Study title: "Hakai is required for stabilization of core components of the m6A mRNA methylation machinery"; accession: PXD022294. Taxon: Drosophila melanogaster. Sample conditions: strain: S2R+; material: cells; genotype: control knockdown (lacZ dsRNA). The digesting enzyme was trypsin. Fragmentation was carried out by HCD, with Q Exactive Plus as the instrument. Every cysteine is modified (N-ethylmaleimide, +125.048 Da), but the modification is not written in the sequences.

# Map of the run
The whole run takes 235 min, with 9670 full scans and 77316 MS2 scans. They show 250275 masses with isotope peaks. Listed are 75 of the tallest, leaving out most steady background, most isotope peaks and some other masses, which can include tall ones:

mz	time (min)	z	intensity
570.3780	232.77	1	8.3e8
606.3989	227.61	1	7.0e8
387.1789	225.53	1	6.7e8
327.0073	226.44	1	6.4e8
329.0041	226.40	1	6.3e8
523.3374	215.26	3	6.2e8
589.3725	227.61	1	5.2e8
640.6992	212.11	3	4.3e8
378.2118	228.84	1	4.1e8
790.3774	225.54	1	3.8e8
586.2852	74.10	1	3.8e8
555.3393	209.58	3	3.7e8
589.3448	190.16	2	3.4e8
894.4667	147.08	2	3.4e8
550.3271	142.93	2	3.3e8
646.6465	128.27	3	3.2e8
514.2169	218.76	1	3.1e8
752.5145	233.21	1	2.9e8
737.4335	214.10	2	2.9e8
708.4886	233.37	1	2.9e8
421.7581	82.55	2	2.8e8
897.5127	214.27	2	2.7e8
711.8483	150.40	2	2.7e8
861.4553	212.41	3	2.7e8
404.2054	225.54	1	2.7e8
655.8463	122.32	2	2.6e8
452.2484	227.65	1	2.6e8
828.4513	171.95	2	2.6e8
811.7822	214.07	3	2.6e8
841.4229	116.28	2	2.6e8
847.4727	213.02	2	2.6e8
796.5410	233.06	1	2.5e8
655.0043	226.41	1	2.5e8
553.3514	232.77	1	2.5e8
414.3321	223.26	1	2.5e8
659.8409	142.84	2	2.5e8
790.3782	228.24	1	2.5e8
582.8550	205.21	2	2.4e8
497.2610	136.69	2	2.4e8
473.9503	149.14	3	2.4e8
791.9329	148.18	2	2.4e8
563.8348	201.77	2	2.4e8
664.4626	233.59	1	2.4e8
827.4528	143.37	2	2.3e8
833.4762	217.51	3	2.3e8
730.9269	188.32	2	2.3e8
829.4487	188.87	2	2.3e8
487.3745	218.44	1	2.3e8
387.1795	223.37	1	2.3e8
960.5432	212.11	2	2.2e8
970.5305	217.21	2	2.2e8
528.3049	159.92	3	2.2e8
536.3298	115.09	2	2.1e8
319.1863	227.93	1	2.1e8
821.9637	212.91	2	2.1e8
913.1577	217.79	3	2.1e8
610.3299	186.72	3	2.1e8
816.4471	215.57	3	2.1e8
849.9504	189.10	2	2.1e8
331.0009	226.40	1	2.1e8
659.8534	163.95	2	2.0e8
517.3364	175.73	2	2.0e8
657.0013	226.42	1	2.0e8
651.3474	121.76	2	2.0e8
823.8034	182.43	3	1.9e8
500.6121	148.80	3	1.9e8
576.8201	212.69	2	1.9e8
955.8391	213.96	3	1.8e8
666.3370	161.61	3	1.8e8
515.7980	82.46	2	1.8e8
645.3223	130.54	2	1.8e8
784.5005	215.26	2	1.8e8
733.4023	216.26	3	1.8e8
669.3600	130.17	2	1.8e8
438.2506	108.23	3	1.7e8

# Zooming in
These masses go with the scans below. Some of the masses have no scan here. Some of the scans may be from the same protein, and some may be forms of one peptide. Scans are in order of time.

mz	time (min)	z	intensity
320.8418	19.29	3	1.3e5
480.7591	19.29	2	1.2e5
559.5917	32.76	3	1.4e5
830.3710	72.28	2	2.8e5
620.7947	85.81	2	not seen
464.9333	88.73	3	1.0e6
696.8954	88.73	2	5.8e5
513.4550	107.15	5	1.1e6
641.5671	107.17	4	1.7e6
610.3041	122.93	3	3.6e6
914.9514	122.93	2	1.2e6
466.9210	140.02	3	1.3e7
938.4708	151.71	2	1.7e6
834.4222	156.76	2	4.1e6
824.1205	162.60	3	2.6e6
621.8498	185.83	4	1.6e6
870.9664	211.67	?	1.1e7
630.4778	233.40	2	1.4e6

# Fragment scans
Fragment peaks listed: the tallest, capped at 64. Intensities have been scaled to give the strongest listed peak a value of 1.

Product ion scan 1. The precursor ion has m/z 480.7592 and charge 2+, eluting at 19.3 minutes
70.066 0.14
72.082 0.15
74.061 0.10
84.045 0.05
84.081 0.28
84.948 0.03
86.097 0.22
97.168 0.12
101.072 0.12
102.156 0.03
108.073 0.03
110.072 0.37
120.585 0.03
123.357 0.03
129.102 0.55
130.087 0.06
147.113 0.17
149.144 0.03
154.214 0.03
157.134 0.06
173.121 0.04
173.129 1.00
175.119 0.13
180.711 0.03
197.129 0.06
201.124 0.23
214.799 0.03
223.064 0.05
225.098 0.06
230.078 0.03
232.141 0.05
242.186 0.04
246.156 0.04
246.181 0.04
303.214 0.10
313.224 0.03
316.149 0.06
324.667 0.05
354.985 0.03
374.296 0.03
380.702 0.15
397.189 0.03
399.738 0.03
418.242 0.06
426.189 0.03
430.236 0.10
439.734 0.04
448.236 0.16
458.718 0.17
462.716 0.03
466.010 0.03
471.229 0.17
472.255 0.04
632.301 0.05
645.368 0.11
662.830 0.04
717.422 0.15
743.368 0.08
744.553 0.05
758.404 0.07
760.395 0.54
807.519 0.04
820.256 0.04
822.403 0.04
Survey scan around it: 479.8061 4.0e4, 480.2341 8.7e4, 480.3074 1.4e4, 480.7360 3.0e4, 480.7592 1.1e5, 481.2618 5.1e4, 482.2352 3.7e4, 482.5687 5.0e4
Hits: {"TVDNLDRK": "high"}
Source protein: JNK-interacting protein 3 (syd, Q9GQF1)
Ions assigned:
- 72.082: Imm-V
- 74.061: a(1)
- 84.081: Imm-K-NH3
- 86.097: Imm-L/I
- 129.102: y(1)-H2O
- 130.087: y(1)-NH3
- 147.113: y(1)
- 173.129: a(2)
- 201.124: b(2)
- 230.078: int. DN
- 303.214: y(2)
- 316.149: b(3)
- 380.702: y(6)^2
- 418.242: y(3)
- 430.236: y(7)^2
- 645.368: y(5)
- 743.368: y(6)-NH3
- 760.395: y(6)

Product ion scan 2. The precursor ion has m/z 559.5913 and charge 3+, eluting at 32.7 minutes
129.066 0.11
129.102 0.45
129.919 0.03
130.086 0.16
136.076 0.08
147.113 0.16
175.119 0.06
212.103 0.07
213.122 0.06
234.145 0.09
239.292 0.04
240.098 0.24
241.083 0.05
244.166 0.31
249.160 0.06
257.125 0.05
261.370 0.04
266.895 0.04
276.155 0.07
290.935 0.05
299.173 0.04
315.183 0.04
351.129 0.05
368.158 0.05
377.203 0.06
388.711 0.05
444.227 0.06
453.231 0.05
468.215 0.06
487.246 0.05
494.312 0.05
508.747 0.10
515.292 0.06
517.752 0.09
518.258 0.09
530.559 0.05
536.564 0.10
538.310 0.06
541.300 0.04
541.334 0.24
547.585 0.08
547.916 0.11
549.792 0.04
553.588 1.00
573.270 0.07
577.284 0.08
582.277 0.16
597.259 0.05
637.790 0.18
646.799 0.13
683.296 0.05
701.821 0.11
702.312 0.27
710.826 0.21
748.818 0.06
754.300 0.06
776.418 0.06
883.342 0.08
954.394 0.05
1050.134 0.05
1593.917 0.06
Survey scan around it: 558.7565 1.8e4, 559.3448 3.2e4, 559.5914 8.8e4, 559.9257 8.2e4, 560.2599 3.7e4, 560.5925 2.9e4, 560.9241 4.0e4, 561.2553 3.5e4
Hits: {"QQQEEEEAKEATEK": "high"}
Source protein: JNK-interacting protein 3 (syd, Q9GQF1)
Ions assigned:
- 129.102: y(1)-H2O
- 130.086: y(1)-NH3
- 147.113: y(1)
- 240.098: b(2)-NH3
- 257.125: b(2)
- 276.155: y(2)
- 368.158: b(3)-NH3
- 377.203: y(3)
- 388.711: y(7)^2
- 444.227: y(8)-H2O^2
- 453.231: y(8)^2
- 508.747: y(9)-H2O^2
- 517.752: y(9)^2
- 518.258: y(9)^2 13C
- 553.588: parent-H2O^3
- 573.270: y(10)-H2O^2
- 577.284: y(5)
- 582.277: y(10)^2
- 637.790: y(11)-H2O^2
- 646.799: y(11)^2
- 701.821: y(12)-H2O^2
- 702.312: y(12)-NH3^2
- 710.826: y(12)^2
- 754.300: b(6)-H2O
- 776.418: y(7)
- 883.342: b(7)-H2O

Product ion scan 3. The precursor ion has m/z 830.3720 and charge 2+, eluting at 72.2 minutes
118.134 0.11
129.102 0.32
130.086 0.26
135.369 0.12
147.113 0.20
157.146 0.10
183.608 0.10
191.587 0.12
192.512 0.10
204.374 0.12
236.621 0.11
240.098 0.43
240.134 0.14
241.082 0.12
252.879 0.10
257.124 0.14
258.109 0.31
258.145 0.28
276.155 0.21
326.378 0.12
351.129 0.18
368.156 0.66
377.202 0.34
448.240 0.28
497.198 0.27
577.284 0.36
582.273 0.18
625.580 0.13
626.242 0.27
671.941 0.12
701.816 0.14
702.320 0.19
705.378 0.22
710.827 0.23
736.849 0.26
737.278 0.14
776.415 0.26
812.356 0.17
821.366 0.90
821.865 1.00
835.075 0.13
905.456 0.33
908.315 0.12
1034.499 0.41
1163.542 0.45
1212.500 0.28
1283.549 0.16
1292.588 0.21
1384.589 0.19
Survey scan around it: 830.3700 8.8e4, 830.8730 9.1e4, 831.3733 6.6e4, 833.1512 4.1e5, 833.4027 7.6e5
Against scan 2, the neutral mass is about 17.02 Da lighter. Shared peaks include that scan's y(1), y(2), y(3), y(5), y(7), y(10)^2 and y(12)^2. Shifted by that mass: that scan's b(2) to 240.098.
Hits: {"[Gln->pyro-Glu]-QQQEEEEAKEATEK": "high"}
Source protein: JNK-interacting protein 3 (syd, Q9GQF1)
Ions assigned:
- 129.102: y(1)-H2O
- 130.086: y(1)-NH3
- 147.113: y(1)
- 240.098: b(2)
- 257.124: int. QQ
- 258.109: int. QE
- 258.145: y(2)-H2O
- 276.155: y(2)
- 351.129: b(3)-NH3
- 368.156: b(3)
- 377.202: y(3)
- 448.240: y(4)
- 497.198: b(4)
- 577.284: y(5)
- 582.273: y(10)^2
- 626.242: b(5)
- 701.816: y(12)-H2O^2
- 702.320: y(12)-H2O^2 13C
- 705.378: y(6)
- 710.827: y(12)^2
- 737.278: b(6)-H2O
- 776.415: y(7)
- 821.366: parent-H2O^2
- 821.865: parent-NH3^2
- 905.456: y(8)
- 1034.499: y(9)
- 1163.542: y(10)
- 1212.500: b(10)
- 1283.549: b(11)
- 1292.588: y(11)
- 1384.589: b(12)

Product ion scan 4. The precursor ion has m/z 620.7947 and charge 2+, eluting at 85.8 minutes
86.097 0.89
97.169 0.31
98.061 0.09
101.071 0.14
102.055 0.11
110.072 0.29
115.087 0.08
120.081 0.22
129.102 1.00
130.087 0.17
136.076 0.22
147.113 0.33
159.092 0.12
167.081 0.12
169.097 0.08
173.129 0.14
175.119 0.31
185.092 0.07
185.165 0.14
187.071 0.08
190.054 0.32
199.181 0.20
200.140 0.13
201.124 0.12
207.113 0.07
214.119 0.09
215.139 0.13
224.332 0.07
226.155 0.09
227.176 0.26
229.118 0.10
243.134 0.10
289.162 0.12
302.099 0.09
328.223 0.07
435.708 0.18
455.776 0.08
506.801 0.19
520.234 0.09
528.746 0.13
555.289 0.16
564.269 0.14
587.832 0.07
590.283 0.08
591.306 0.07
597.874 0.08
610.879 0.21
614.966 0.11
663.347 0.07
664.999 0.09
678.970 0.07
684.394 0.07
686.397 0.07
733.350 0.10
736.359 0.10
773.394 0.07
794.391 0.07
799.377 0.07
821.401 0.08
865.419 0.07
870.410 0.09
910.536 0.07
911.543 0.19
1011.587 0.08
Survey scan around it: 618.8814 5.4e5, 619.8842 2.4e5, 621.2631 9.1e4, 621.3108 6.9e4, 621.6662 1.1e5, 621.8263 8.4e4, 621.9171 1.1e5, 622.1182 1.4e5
Hits: {"VEM[Oxidation]AMVLM[Oxidation]ER": "low"}
Source protein: JNK-interacting protein 3 (syd, Q9GQF1), if the peptide is right
Ions assigned:
- 86.097: Imm-L/I
- 102.055: Imm-E
- 175.119: y(1)
- 201.124: a(2)
- 229.118: b(2)
- 663.347: y(5)
- 794.391: y(6)
- 865.419: y(7)

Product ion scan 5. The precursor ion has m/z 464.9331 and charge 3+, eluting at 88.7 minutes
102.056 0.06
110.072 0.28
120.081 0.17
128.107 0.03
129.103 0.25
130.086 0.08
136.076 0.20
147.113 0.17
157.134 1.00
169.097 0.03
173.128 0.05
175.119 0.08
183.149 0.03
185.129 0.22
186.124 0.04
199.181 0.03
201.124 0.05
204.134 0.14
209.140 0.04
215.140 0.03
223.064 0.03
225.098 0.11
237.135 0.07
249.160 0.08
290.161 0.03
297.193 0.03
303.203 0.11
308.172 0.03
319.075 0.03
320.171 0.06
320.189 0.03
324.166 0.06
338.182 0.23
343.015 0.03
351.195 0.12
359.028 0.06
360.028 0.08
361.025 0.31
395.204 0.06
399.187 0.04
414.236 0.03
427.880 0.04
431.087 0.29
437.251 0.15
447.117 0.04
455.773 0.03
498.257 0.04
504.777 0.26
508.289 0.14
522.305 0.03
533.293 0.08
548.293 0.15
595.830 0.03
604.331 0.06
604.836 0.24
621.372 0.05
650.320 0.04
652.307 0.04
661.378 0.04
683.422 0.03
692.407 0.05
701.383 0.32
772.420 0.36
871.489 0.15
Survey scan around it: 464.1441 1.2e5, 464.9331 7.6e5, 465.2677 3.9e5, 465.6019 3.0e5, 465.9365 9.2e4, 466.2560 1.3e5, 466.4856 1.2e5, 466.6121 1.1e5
Hits: {"AILSHVAPATEVGK": "high"}
Source protein: GH23453p (CG8054, Q961H2)
Ions assigned:
- 102.056: Imm-E
- 110.072: Imm-H
- 129.103: y(1)-H2O
- 130.086: y(1)-NH3
- 147.113: y(1)
- 157.134: a(2)
- 169.097: int. AP
- 173.128: int. LS-CO
- 185.129: b(2)
- 186.124: y(2)-H2O
- 201.124: int. LS
- 204.134: y(2)
- 209.140: int. HV-CO
- 225.098: int. SH
- 237.135: int. HV
- 303.203: y(3)
- 308.172: int. HVA
- 320.171: int. LSH-H2O
- 324.166: int. SHV
- 338.182: int. LSH
- 351.195: y(7)^2
- 395.204: int. SHVA
- 399.187: int. PATE
- 414.236: y(4)-H2O
- 437.251: int. LSHV
- 498.257: int. PATEV
- 504.777: y(10)^2
- 522.305: b(5)
- 533.293: y(5)
- 548.293: y(11)^2
- 595.830: y(12)-H2O^2
- 604.331: y(6)
- 604.836: y(12)^2
- 621.372: b(6)
- 661.378: y(13)^2
- 692.407: b(7)
- 701.383: y(7)
- 772.420: y(8)
- 871.489: y(9)

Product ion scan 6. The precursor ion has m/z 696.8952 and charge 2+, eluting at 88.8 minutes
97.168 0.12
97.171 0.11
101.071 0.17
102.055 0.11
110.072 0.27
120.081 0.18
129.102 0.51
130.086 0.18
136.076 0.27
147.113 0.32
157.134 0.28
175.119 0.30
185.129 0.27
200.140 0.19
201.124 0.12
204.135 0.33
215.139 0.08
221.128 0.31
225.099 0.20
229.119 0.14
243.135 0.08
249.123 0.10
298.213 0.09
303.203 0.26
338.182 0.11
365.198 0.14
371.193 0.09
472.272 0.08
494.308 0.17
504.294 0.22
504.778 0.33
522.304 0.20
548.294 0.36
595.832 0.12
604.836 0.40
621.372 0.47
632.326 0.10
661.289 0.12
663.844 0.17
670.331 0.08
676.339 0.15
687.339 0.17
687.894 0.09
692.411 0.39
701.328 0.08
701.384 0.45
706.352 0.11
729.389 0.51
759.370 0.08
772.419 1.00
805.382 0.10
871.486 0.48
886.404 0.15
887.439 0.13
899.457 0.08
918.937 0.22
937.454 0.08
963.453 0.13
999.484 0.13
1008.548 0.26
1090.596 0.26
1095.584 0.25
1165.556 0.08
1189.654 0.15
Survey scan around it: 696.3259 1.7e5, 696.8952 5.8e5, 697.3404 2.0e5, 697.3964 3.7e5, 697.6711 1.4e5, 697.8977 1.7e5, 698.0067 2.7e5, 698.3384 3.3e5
Same neutral mass as scan 5, at another charge and at about the same time. Shared peaks include scan 5's y(2), y(3), y(7), y(8), y(9), y(10)^2, y(11)^2 and y(12)^2.
Hits: {"AILSHVAPATEVGK": "high"}
Source protein: GH23453p (CG8054, Q961H2)
Ions assigned:
- 102.055: Imm-E
- 110.072: Imm-H
- 129.102: y(1)-H2O
- 130.086: y(1)-NH3
- 147.113: y(1)
- 157.134: a(2)
- 185.129: b(2)
- 201.124: int. LS
- 204.135: y(2)
- 225.099: int. SH
- 229.119: int. EV
- 298.213: b(3)
- 303.203: y(3)
- 338.182: int. LSH
- 472.272: b(10)-H2O^2
- 494.308: a(5)
- 504.294: b(5)-H2O
- 504.778: y(10)^2
- 522.304: b(5)
- 548.294: y(11)^2
- 595.832: y(12)-H2O^2
- 604.836: y(12)^2
- 621.372: b(6)
- 687.894: parent-H2O^2
- 692.411: b(7)
- 701.384: y(7)
- 772.419: y(8)
- 871.486: y(9)
- 1008.548: y(10)
- 1090.596: b(11)
- 1095.584: y(11)
- 1189.654: b(12)

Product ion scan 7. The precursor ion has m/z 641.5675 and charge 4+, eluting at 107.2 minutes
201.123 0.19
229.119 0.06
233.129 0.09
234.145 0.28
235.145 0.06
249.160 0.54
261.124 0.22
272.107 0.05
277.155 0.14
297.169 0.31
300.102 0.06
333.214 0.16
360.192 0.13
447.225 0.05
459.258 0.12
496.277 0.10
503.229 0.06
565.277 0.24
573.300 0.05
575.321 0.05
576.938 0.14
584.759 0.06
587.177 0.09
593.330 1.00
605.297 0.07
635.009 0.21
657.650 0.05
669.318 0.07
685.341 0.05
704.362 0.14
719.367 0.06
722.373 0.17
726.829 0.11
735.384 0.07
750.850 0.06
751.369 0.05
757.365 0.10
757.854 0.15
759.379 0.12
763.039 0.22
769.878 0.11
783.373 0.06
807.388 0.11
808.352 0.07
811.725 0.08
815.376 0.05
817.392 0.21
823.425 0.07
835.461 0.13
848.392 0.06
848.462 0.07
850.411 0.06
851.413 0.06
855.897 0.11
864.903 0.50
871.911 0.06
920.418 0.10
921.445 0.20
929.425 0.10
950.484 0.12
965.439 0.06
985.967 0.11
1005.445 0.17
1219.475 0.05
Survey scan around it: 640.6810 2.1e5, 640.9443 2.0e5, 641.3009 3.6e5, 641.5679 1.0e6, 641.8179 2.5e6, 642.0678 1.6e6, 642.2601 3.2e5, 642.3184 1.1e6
Hits: {"LYNTHTFEHKQDVDIEPYVSK": "high"}
Source protein: JNK-interacting protein 3 (syd, Q9GQF1)
Ions assigned:
- 201.123: int. DI-CO
- 229.119: int. DI
- 233.129: int. PY-CO
- 234.145: y(2)
- 249.160: a(2)
- 261.124: int. PY
- 277.155: b(2)
- 297.169: y(5)^2
- 333.214: y(3)
- 360.192: int. PYV
- 447.225: int. PYVS
- 496.277: y(4)
- 575.321: y(5)-H2O
- 576.938: b(14)^3
- 593.330: y(5)
- 657.650: b(16)^3
- 704.362: y(6)-H2O
- 722.373: y(6)
- 757.854: b(12)^2
- 763.039: y(19)^3
- 807.388: b(13)^2
- 817.392: y(20)^3
- 835.461: y(7)
- 855.897: b(14)-H2O^2
- 864.903: b(14)^2
- 921.445: b(15)^2
- 950.484: y(8)
- 985.967: b(16)^2

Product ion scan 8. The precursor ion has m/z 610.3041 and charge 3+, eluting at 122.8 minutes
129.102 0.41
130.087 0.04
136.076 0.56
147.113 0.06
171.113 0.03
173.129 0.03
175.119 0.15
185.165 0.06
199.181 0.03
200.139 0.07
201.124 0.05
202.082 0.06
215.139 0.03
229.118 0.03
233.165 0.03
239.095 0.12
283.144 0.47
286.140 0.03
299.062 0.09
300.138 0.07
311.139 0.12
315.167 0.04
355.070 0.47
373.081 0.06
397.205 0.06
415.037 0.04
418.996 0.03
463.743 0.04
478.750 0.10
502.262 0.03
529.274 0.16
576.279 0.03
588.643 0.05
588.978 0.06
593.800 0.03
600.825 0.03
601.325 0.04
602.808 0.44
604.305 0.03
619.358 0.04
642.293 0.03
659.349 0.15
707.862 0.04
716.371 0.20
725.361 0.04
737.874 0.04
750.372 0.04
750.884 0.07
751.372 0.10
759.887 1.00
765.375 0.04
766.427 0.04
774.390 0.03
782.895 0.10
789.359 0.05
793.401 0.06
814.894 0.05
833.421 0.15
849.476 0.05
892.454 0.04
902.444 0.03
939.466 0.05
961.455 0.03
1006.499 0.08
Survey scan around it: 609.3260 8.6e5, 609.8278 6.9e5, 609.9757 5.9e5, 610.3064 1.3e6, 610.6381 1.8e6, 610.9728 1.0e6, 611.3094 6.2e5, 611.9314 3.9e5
Hits: {"YFSNLFTPSNRPTER": "high"}
Source protein: JNK-interacting protein 3 (syd, Q9GQF1)
Ions assigned:
- 136.076: Imm-Y
- 175.119: y(1)
- 202.082: int. SN
- 283.144: a(2)
- 286.140: int. TPS
- 311.139: b(2)
- 315.167: int. SNL
- 478.750: y(8)^2
- 502.262: y(4)
- 529.274: y(9)^2
- 593.800: y(10)-H2O^2
- 602.808: y(10)^2
- 604.305: parent-H2O^3
- 659.349: y(11)^2
- 707.862: y(12)-NH3^2
- 716.371: y(12)^2
- 750.884: y(13)-H2O^2
- 751.372: y(13)-NH3^2
- 759.887: y(13)^2
- 833.421: y(14)^2
- 939.466: y(8)-NH3

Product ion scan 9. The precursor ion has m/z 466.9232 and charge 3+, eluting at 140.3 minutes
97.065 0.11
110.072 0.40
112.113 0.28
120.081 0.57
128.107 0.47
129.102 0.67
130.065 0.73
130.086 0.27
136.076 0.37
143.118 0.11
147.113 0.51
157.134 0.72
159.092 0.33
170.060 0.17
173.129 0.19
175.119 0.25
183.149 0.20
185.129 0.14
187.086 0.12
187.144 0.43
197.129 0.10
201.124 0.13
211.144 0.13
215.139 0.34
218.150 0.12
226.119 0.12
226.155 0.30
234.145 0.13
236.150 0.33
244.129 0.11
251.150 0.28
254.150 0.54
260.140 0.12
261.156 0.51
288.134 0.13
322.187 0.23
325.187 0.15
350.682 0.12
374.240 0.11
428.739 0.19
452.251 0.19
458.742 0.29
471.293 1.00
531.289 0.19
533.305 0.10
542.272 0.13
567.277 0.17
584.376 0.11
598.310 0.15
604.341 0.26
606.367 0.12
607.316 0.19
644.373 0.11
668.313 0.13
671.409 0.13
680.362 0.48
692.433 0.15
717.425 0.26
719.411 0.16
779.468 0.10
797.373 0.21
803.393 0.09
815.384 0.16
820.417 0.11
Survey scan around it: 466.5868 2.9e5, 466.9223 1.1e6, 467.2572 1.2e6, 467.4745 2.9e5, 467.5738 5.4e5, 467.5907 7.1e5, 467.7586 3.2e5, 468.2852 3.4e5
Hits: {"LHAYGWSLPINK": "high"}
Source protein: JNK-interacting protein 3 (syd, Q9GQF1)
Ions assigned:
- 110.072: Imm-H
- 129.102: y(1)-H2O
- 130.086: y(1)-NH3
- 136.076: Imm-Y
- 147.113: y(1)
- 159.092: Imm-W
- 236.150: y(4)^2
- 244.129: y(2)-NH3
- 251.150: b(2)
- 261.156: y(2)
- 322.187: b(3)
- 325.187: int. PIN
- 374.240: y(3)
- 471.293: y(4)
- 542.272: b(5)
- 584.376: y(5)
- 671.409: y(6)
- 797.373: b(7)-H2O
- 815.384: b(7)

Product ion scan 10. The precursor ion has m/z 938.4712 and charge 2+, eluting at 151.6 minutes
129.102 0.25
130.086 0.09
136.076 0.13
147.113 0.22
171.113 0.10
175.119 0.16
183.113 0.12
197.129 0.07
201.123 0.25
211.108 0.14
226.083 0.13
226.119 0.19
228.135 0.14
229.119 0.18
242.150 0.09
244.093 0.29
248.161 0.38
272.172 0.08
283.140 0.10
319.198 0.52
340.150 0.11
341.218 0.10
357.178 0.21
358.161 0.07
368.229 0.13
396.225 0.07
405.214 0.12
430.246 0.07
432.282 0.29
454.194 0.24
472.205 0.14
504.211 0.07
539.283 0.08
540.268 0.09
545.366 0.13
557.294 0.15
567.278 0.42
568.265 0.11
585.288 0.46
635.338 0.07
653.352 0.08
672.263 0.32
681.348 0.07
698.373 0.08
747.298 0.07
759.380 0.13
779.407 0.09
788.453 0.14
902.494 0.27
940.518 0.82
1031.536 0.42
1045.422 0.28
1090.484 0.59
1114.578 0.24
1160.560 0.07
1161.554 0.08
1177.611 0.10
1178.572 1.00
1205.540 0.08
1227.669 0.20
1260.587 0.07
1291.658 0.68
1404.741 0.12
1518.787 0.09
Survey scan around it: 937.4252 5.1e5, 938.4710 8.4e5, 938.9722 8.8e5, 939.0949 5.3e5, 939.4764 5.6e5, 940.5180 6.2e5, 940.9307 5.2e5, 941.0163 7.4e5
Hits: {"EVENLIM[Oxidation]ENNELLATK": "high"}
Source protein: JNK-interacting protein 3 (syd, Q9GQF1)
Ions assigned:
- 129.102: y(1)-H2O
- 130.086: y(1)-NH3
- 147.113: y(1)
- 201.123: a(2)
- 211.108: b(2)-H2O
- 226.083: int. EN-H2O
- 228.135: int. NL
- 229.119: b(2)
- 244.093: int. EN
- 248.161: y(2)
- 319.198: y(3)
- 340.150: b(3)-H2O
- 341.218: int. NLI
- 357.178: int. ENL
- 358.161: b(3)
- 432.282: y(4)
- 454.194: b(4)-H2O
- 472.205: b(4)
- 504.211: int. IM[Oxidation]EN
- 545.366: y(5)
- 557.294: a(5)
- 567.278: b(5)-H2O
- 568.265: b(5)-NH3
- 585.288: b(5)
- 681.348: b(6)-NH3
- 698.373: b(6)
- 788.453: y(7)
- 902.494: y(8)
- 1031.536: y(9)
- 1114.578: y(10)-CH4SO
- 1160.560: y(10)-H2O
- 1161.554: y(10)-NH3
- 1178.572: y(10)
- 1291.658: y(11)
- 1404.741: y(12)
- 1518.787: y(13)

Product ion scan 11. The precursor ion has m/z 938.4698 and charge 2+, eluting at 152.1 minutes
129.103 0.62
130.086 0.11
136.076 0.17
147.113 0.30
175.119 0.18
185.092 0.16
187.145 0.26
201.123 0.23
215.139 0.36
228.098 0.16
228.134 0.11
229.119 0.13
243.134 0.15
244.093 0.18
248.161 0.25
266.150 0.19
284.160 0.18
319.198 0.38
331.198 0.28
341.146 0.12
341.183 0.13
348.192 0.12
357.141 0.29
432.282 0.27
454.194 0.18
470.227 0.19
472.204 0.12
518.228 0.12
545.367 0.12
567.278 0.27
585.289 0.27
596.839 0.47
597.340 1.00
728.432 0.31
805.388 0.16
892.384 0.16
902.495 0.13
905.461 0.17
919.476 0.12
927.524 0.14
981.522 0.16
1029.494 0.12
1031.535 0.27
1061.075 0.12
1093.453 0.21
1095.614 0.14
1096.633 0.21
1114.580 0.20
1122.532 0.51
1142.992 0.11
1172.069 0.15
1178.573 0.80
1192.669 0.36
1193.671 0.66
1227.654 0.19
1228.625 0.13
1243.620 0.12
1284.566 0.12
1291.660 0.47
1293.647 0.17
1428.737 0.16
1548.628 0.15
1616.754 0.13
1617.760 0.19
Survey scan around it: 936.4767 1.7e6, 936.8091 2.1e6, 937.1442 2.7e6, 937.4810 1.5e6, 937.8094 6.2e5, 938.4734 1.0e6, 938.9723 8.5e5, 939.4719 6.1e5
The same precursor as scan 10 and at about the same time. Shared peaks include scan 10's y(2), y(3), y(4), y(5), y(8), y(9), y(10) and y(11).
Hits: {"EVENLIM[Oxidation]ENNELLATK": "high"}
Source protein: JNK-interacting protein 3 (syd, Q9GQF1)
Ions assigned:
- 129.103: y(1)-H2O
- 130.086: y(1)-NH3
- 147.113: y(1)
- 201.123: a(2)
- 229.119: b(2)
- 248.161: y(2)
- 319.198: y(3)
- 432.282: y(4)
- 454.194: b(4)-H2O
- 472.204: b(4)
- 545.367: y(5)
- 567.278: b(5)-H2O
- 585.289: b(5)
- 902.495: y(8)
- 1031.535: y(9)
- 1114.580: y(10)-CH4SO
- 1178.573: y(10)
- 1227.654: y(11)-CH4SO
- 1291.660: y(11)

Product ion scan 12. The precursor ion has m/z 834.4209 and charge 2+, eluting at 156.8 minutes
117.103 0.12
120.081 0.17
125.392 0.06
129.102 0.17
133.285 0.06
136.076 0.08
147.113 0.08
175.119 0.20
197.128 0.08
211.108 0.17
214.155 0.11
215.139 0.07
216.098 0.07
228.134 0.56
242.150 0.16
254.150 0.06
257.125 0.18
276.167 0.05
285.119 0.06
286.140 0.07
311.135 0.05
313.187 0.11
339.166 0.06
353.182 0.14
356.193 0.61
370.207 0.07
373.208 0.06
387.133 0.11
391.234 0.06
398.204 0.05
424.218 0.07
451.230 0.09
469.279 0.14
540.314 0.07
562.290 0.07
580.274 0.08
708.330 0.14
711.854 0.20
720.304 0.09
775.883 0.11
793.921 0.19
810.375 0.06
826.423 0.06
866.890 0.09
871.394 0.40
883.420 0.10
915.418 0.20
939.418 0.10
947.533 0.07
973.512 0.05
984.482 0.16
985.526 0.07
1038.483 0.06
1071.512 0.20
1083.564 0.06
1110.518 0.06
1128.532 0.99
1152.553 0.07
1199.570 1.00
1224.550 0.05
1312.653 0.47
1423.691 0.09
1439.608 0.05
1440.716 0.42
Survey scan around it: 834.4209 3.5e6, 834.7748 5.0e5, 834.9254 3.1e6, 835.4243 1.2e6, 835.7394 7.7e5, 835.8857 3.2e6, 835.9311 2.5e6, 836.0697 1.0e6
Hits: {"VQQLAGSIYQEFER": "high"}
Source protein: JNK-interacting protein 3 (syd, Q9GQF1)
Ions assigned:
- 120.081: Imm-F
- 136.076: Imm-Y
- 175.119: y(1)
- 211.108: b(2)-NH3
- 214.155: int. QL-CO
- 216.098: int. AGS
- 228.134: b(2)
- 242.150: int. QL
- 257.125: int. QQ
- 313.187: int. QLA
- 339.166: b(3)-NH3
- 356.193: b(3)
- 370.207: int. QQL
- 451.230: y(3)
- 469.279: b(4)
- 540.314: b(5)
- 580.274: y(4)
- 708.330: y(5)
- 711.854: y(12)-H2O^2
- 775.883: y(13)-H2O^2
- 871.394: y(6)
- 984.482: y(7)
- 1071.512: y(8)
- 1110.518: y(9)-H2O
- 1128.532: y(9)
- 1199.570: y(10)
- 1312.653: y(11)
- 1423.691: y(12)-NH3
- 1440.716: y(12)

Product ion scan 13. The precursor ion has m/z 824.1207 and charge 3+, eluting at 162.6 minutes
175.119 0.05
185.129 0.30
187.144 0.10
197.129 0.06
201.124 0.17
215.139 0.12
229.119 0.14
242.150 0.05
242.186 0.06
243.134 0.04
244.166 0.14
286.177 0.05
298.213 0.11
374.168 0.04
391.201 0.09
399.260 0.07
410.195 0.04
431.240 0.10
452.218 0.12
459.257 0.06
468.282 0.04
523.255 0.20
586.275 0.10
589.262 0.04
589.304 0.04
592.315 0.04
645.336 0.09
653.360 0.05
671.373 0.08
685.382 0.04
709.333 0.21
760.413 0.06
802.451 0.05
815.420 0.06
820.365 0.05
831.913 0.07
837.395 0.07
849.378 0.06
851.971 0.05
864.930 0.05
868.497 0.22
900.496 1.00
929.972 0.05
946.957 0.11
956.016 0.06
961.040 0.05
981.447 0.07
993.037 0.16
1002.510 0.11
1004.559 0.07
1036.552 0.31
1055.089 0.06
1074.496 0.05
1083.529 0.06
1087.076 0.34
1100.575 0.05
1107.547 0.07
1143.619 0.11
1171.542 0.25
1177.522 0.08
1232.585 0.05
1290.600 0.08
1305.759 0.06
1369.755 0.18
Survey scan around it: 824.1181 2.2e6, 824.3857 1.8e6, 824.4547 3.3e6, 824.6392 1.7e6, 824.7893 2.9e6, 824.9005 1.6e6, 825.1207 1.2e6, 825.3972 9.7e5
Hits: {"LALTSGQPPVHPASAGLANALIM[Oxidation]PK": "fairly high"}
Source protein: JNK-interacting protein 3 (syd, Q9GQF1)
Ions assigned:
- 185.129: b(2)
- 187.144: int. LT-CO
- 197.129: int. PV
- 215.139: int. LT
- 242.150: int. AGL
- 244.166: y(2)
- 286.177: int. ALT
- 298.213: b(3)
- 374.168: int. TSGQ
- 391.201: y(3)
- 399.260: b(4)
- 431.240: int. PPVH
- 468.282: b(5)-H2O
- 653.360: b(7)-H2O
- 671.373: b(7)
- 685.382: y(14)^2
- 802.451: y(7)
- 851.971: y(17)^2
- 868.497: y(18)-CH4SO^2
- 900.496: y(18)^2
- 956.016: y(19)-NH3^2
- 961.040: y(20)-CH4SO^2
- 993.037: y(20)^2
- 1004.559: y(21)-CH4SO^2
- 1036.552: y(21)^2
- 1087.076: y(22)^2
- 1143.619: y(23)^2
- 1305.759: y(14)-CH4SO
- 1369.755: y(14)

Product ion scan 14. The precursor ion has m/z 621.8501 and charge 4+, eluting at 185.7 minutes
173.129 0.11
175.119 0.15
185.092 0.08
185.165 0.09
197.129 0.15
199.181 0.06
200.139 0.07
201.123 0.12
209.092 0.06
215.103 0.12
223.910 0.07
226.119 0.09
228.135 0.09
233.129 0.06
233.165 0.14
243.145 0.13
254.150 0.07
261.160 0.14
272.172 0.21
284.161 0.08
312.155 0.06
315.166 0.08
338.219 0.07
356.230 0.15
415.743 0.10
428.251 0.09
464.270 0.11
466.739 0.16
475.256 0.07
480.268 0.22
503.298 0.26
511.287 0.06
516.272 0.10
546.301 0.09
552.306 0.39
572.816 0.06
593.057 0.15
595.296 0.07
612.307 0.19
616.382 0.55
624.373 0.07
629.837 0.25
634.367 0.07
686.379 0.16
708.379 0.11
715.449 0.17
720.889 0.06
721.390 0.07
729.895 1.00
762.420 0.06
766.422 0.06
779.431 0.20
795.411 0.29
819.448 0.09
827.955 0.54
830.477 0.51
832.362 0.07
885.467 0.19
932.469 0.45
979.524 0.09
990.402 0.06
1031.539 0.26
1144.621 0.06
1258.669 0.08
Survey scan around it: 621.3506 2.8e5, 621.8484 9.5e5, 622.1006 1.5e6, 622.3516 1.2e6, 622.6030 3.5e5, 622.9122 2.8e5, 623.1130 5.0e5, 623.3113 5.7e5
Hits: {"NKIFIVDPVSLNIVHSLDAHPR": "high"}
Source protein: JNK-interacting protein 3 (syd, Q9GQF1)
Ions assigned:
- 173.129: int. SL-CO
- 175.119: y(1)
- 197.129: int. PV
- 200.139: int. LN-CO
- 201.123: int. SL
- 215.103: int. VD
- 226.119: b(2)-NH3
- 228.135: int. LN
- 233.165: int. IF-CO
- 243.145: b(2)
- 261.160: int. IF
- 272.172: y(2)
- 284.161: int. PVS
- 312.155: int. VDP
- 315.166: int. SLN
- 338.219: b(3)-H2O
- 356.230: b(3)
- 415.743: b(7)^2
- 428.251: int. SLNI
- 464.270: b(8)^2
- 466.739: y(8)^2
- 475.256: int. FIVD
- 480.268: y(4)
- 503.298: b(4)
- 511.287: int. PVSLN
- 516.272: y(9)^2
- 552.306: y(15)^3
- 572.816: y(10)^2
- 595.296: y(5)
- 616.382: b(5)
- 624.373: int. PVSLNI
- 629.837: y(11)^2
- 686.379: y(12)^2
- 708.379: y(6)
- 715.449: b(6)
- 720.889: y(13)-H2O^2
- 721.390: y(13)-H2O^2 13C
- 729.895: y(13)^2
- 779.431: y(14)^2
- 795.411: y(7)
- 819.448: y(15)-NH3^2
- 827.955: y(15)^2
- 830.477: b(7)
- 885.467: y(16)^2
- 932.469: y(8)
- 1031.539: y(9)
- 1144.621: y(10)
- 1258.669: y(11)

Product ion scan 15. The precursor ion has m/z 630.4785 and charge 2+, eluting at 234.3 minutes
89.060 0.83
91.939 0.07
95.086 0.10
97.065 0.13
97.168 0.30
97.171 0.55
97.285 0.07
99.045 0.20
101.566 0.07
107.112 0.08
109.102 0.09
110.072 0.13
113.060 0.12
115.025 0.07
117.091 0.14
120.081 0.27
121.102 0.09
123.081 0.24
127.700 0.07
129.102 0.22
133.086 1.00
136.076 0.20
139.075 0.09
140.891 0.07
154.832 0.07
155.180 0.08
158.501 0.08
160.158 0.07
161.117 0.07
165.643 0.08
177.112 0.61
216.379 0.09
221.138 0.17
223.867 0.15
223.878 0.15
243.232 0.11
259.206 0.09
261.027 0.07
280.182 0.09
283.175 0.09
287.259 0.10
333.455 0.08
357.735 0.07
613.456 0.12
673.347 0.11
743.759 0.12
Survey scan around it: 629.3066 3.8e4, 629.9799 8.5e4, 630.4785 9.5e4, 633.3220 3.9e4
Hits: no reliable match

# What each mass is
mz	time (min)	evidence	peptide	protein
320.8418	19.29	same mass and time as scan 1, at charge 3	TVDNLDRK	syd
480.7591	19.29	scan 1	TVDNLDRK	syd
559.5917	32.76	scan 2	QQQEEEEAKEATEK	syd
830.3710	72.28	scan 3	[Gln->pyro-Glu]-QQQEEEEAKEATEK	syd
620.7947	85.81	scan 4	VEM[Oxidation]AMVLM[Oxidation]ER (uncertain)	syd, if the peptide is right
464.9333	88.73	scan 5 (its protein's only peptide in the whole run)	AILSHVAPATEVGK	GH23453p (Q961H2) (rests on one peptide)
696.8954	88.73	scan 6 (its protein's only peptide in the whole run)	AILSHVAPATEVGK	GH23453p (Q961H2) (rests on one peptide)
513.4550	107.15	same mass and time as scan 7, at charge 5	LYNTHTFEHKQDVDIEPYVSK	syd
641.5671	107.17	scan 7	LYNTHTFEHKQDVDIEPYVSK	syd
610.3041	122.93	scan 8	YFSNLFTPSNRPTER	syd
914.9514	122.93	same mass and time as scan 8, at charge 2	YFSNLFTPSNRPTER	syd
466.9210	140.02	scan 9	LHAYGWSLPINK	syd
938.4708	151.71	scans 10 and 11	EVENLIM[Oxidation]ENNELLATK	syd
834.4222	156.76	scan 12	VQQLAGSIYQEFER	syd
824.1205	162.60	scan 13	LALTSGQPPVHPASAGLANALIM[Oxidation]PK	syd
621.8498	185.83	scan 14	NKIFIVDPVSLNIVHSLDAHPR	syd
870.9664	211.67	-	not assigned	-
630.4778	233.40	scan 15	not assigned	-

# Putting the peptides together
- Scans 1, 2, 3, 7, 8, 9, 10, 11, 12, 13 and 14: 9 peptides of JNK-interacting protein 3 (syd, Q9GQF1). These scans cover residues 42-55, 365-380, 493-500, 508-522, 559-583, 616-627, 825-838, 1012-1033 and 1060-1080 of its 1227 residues. Scan 4 may belong here too.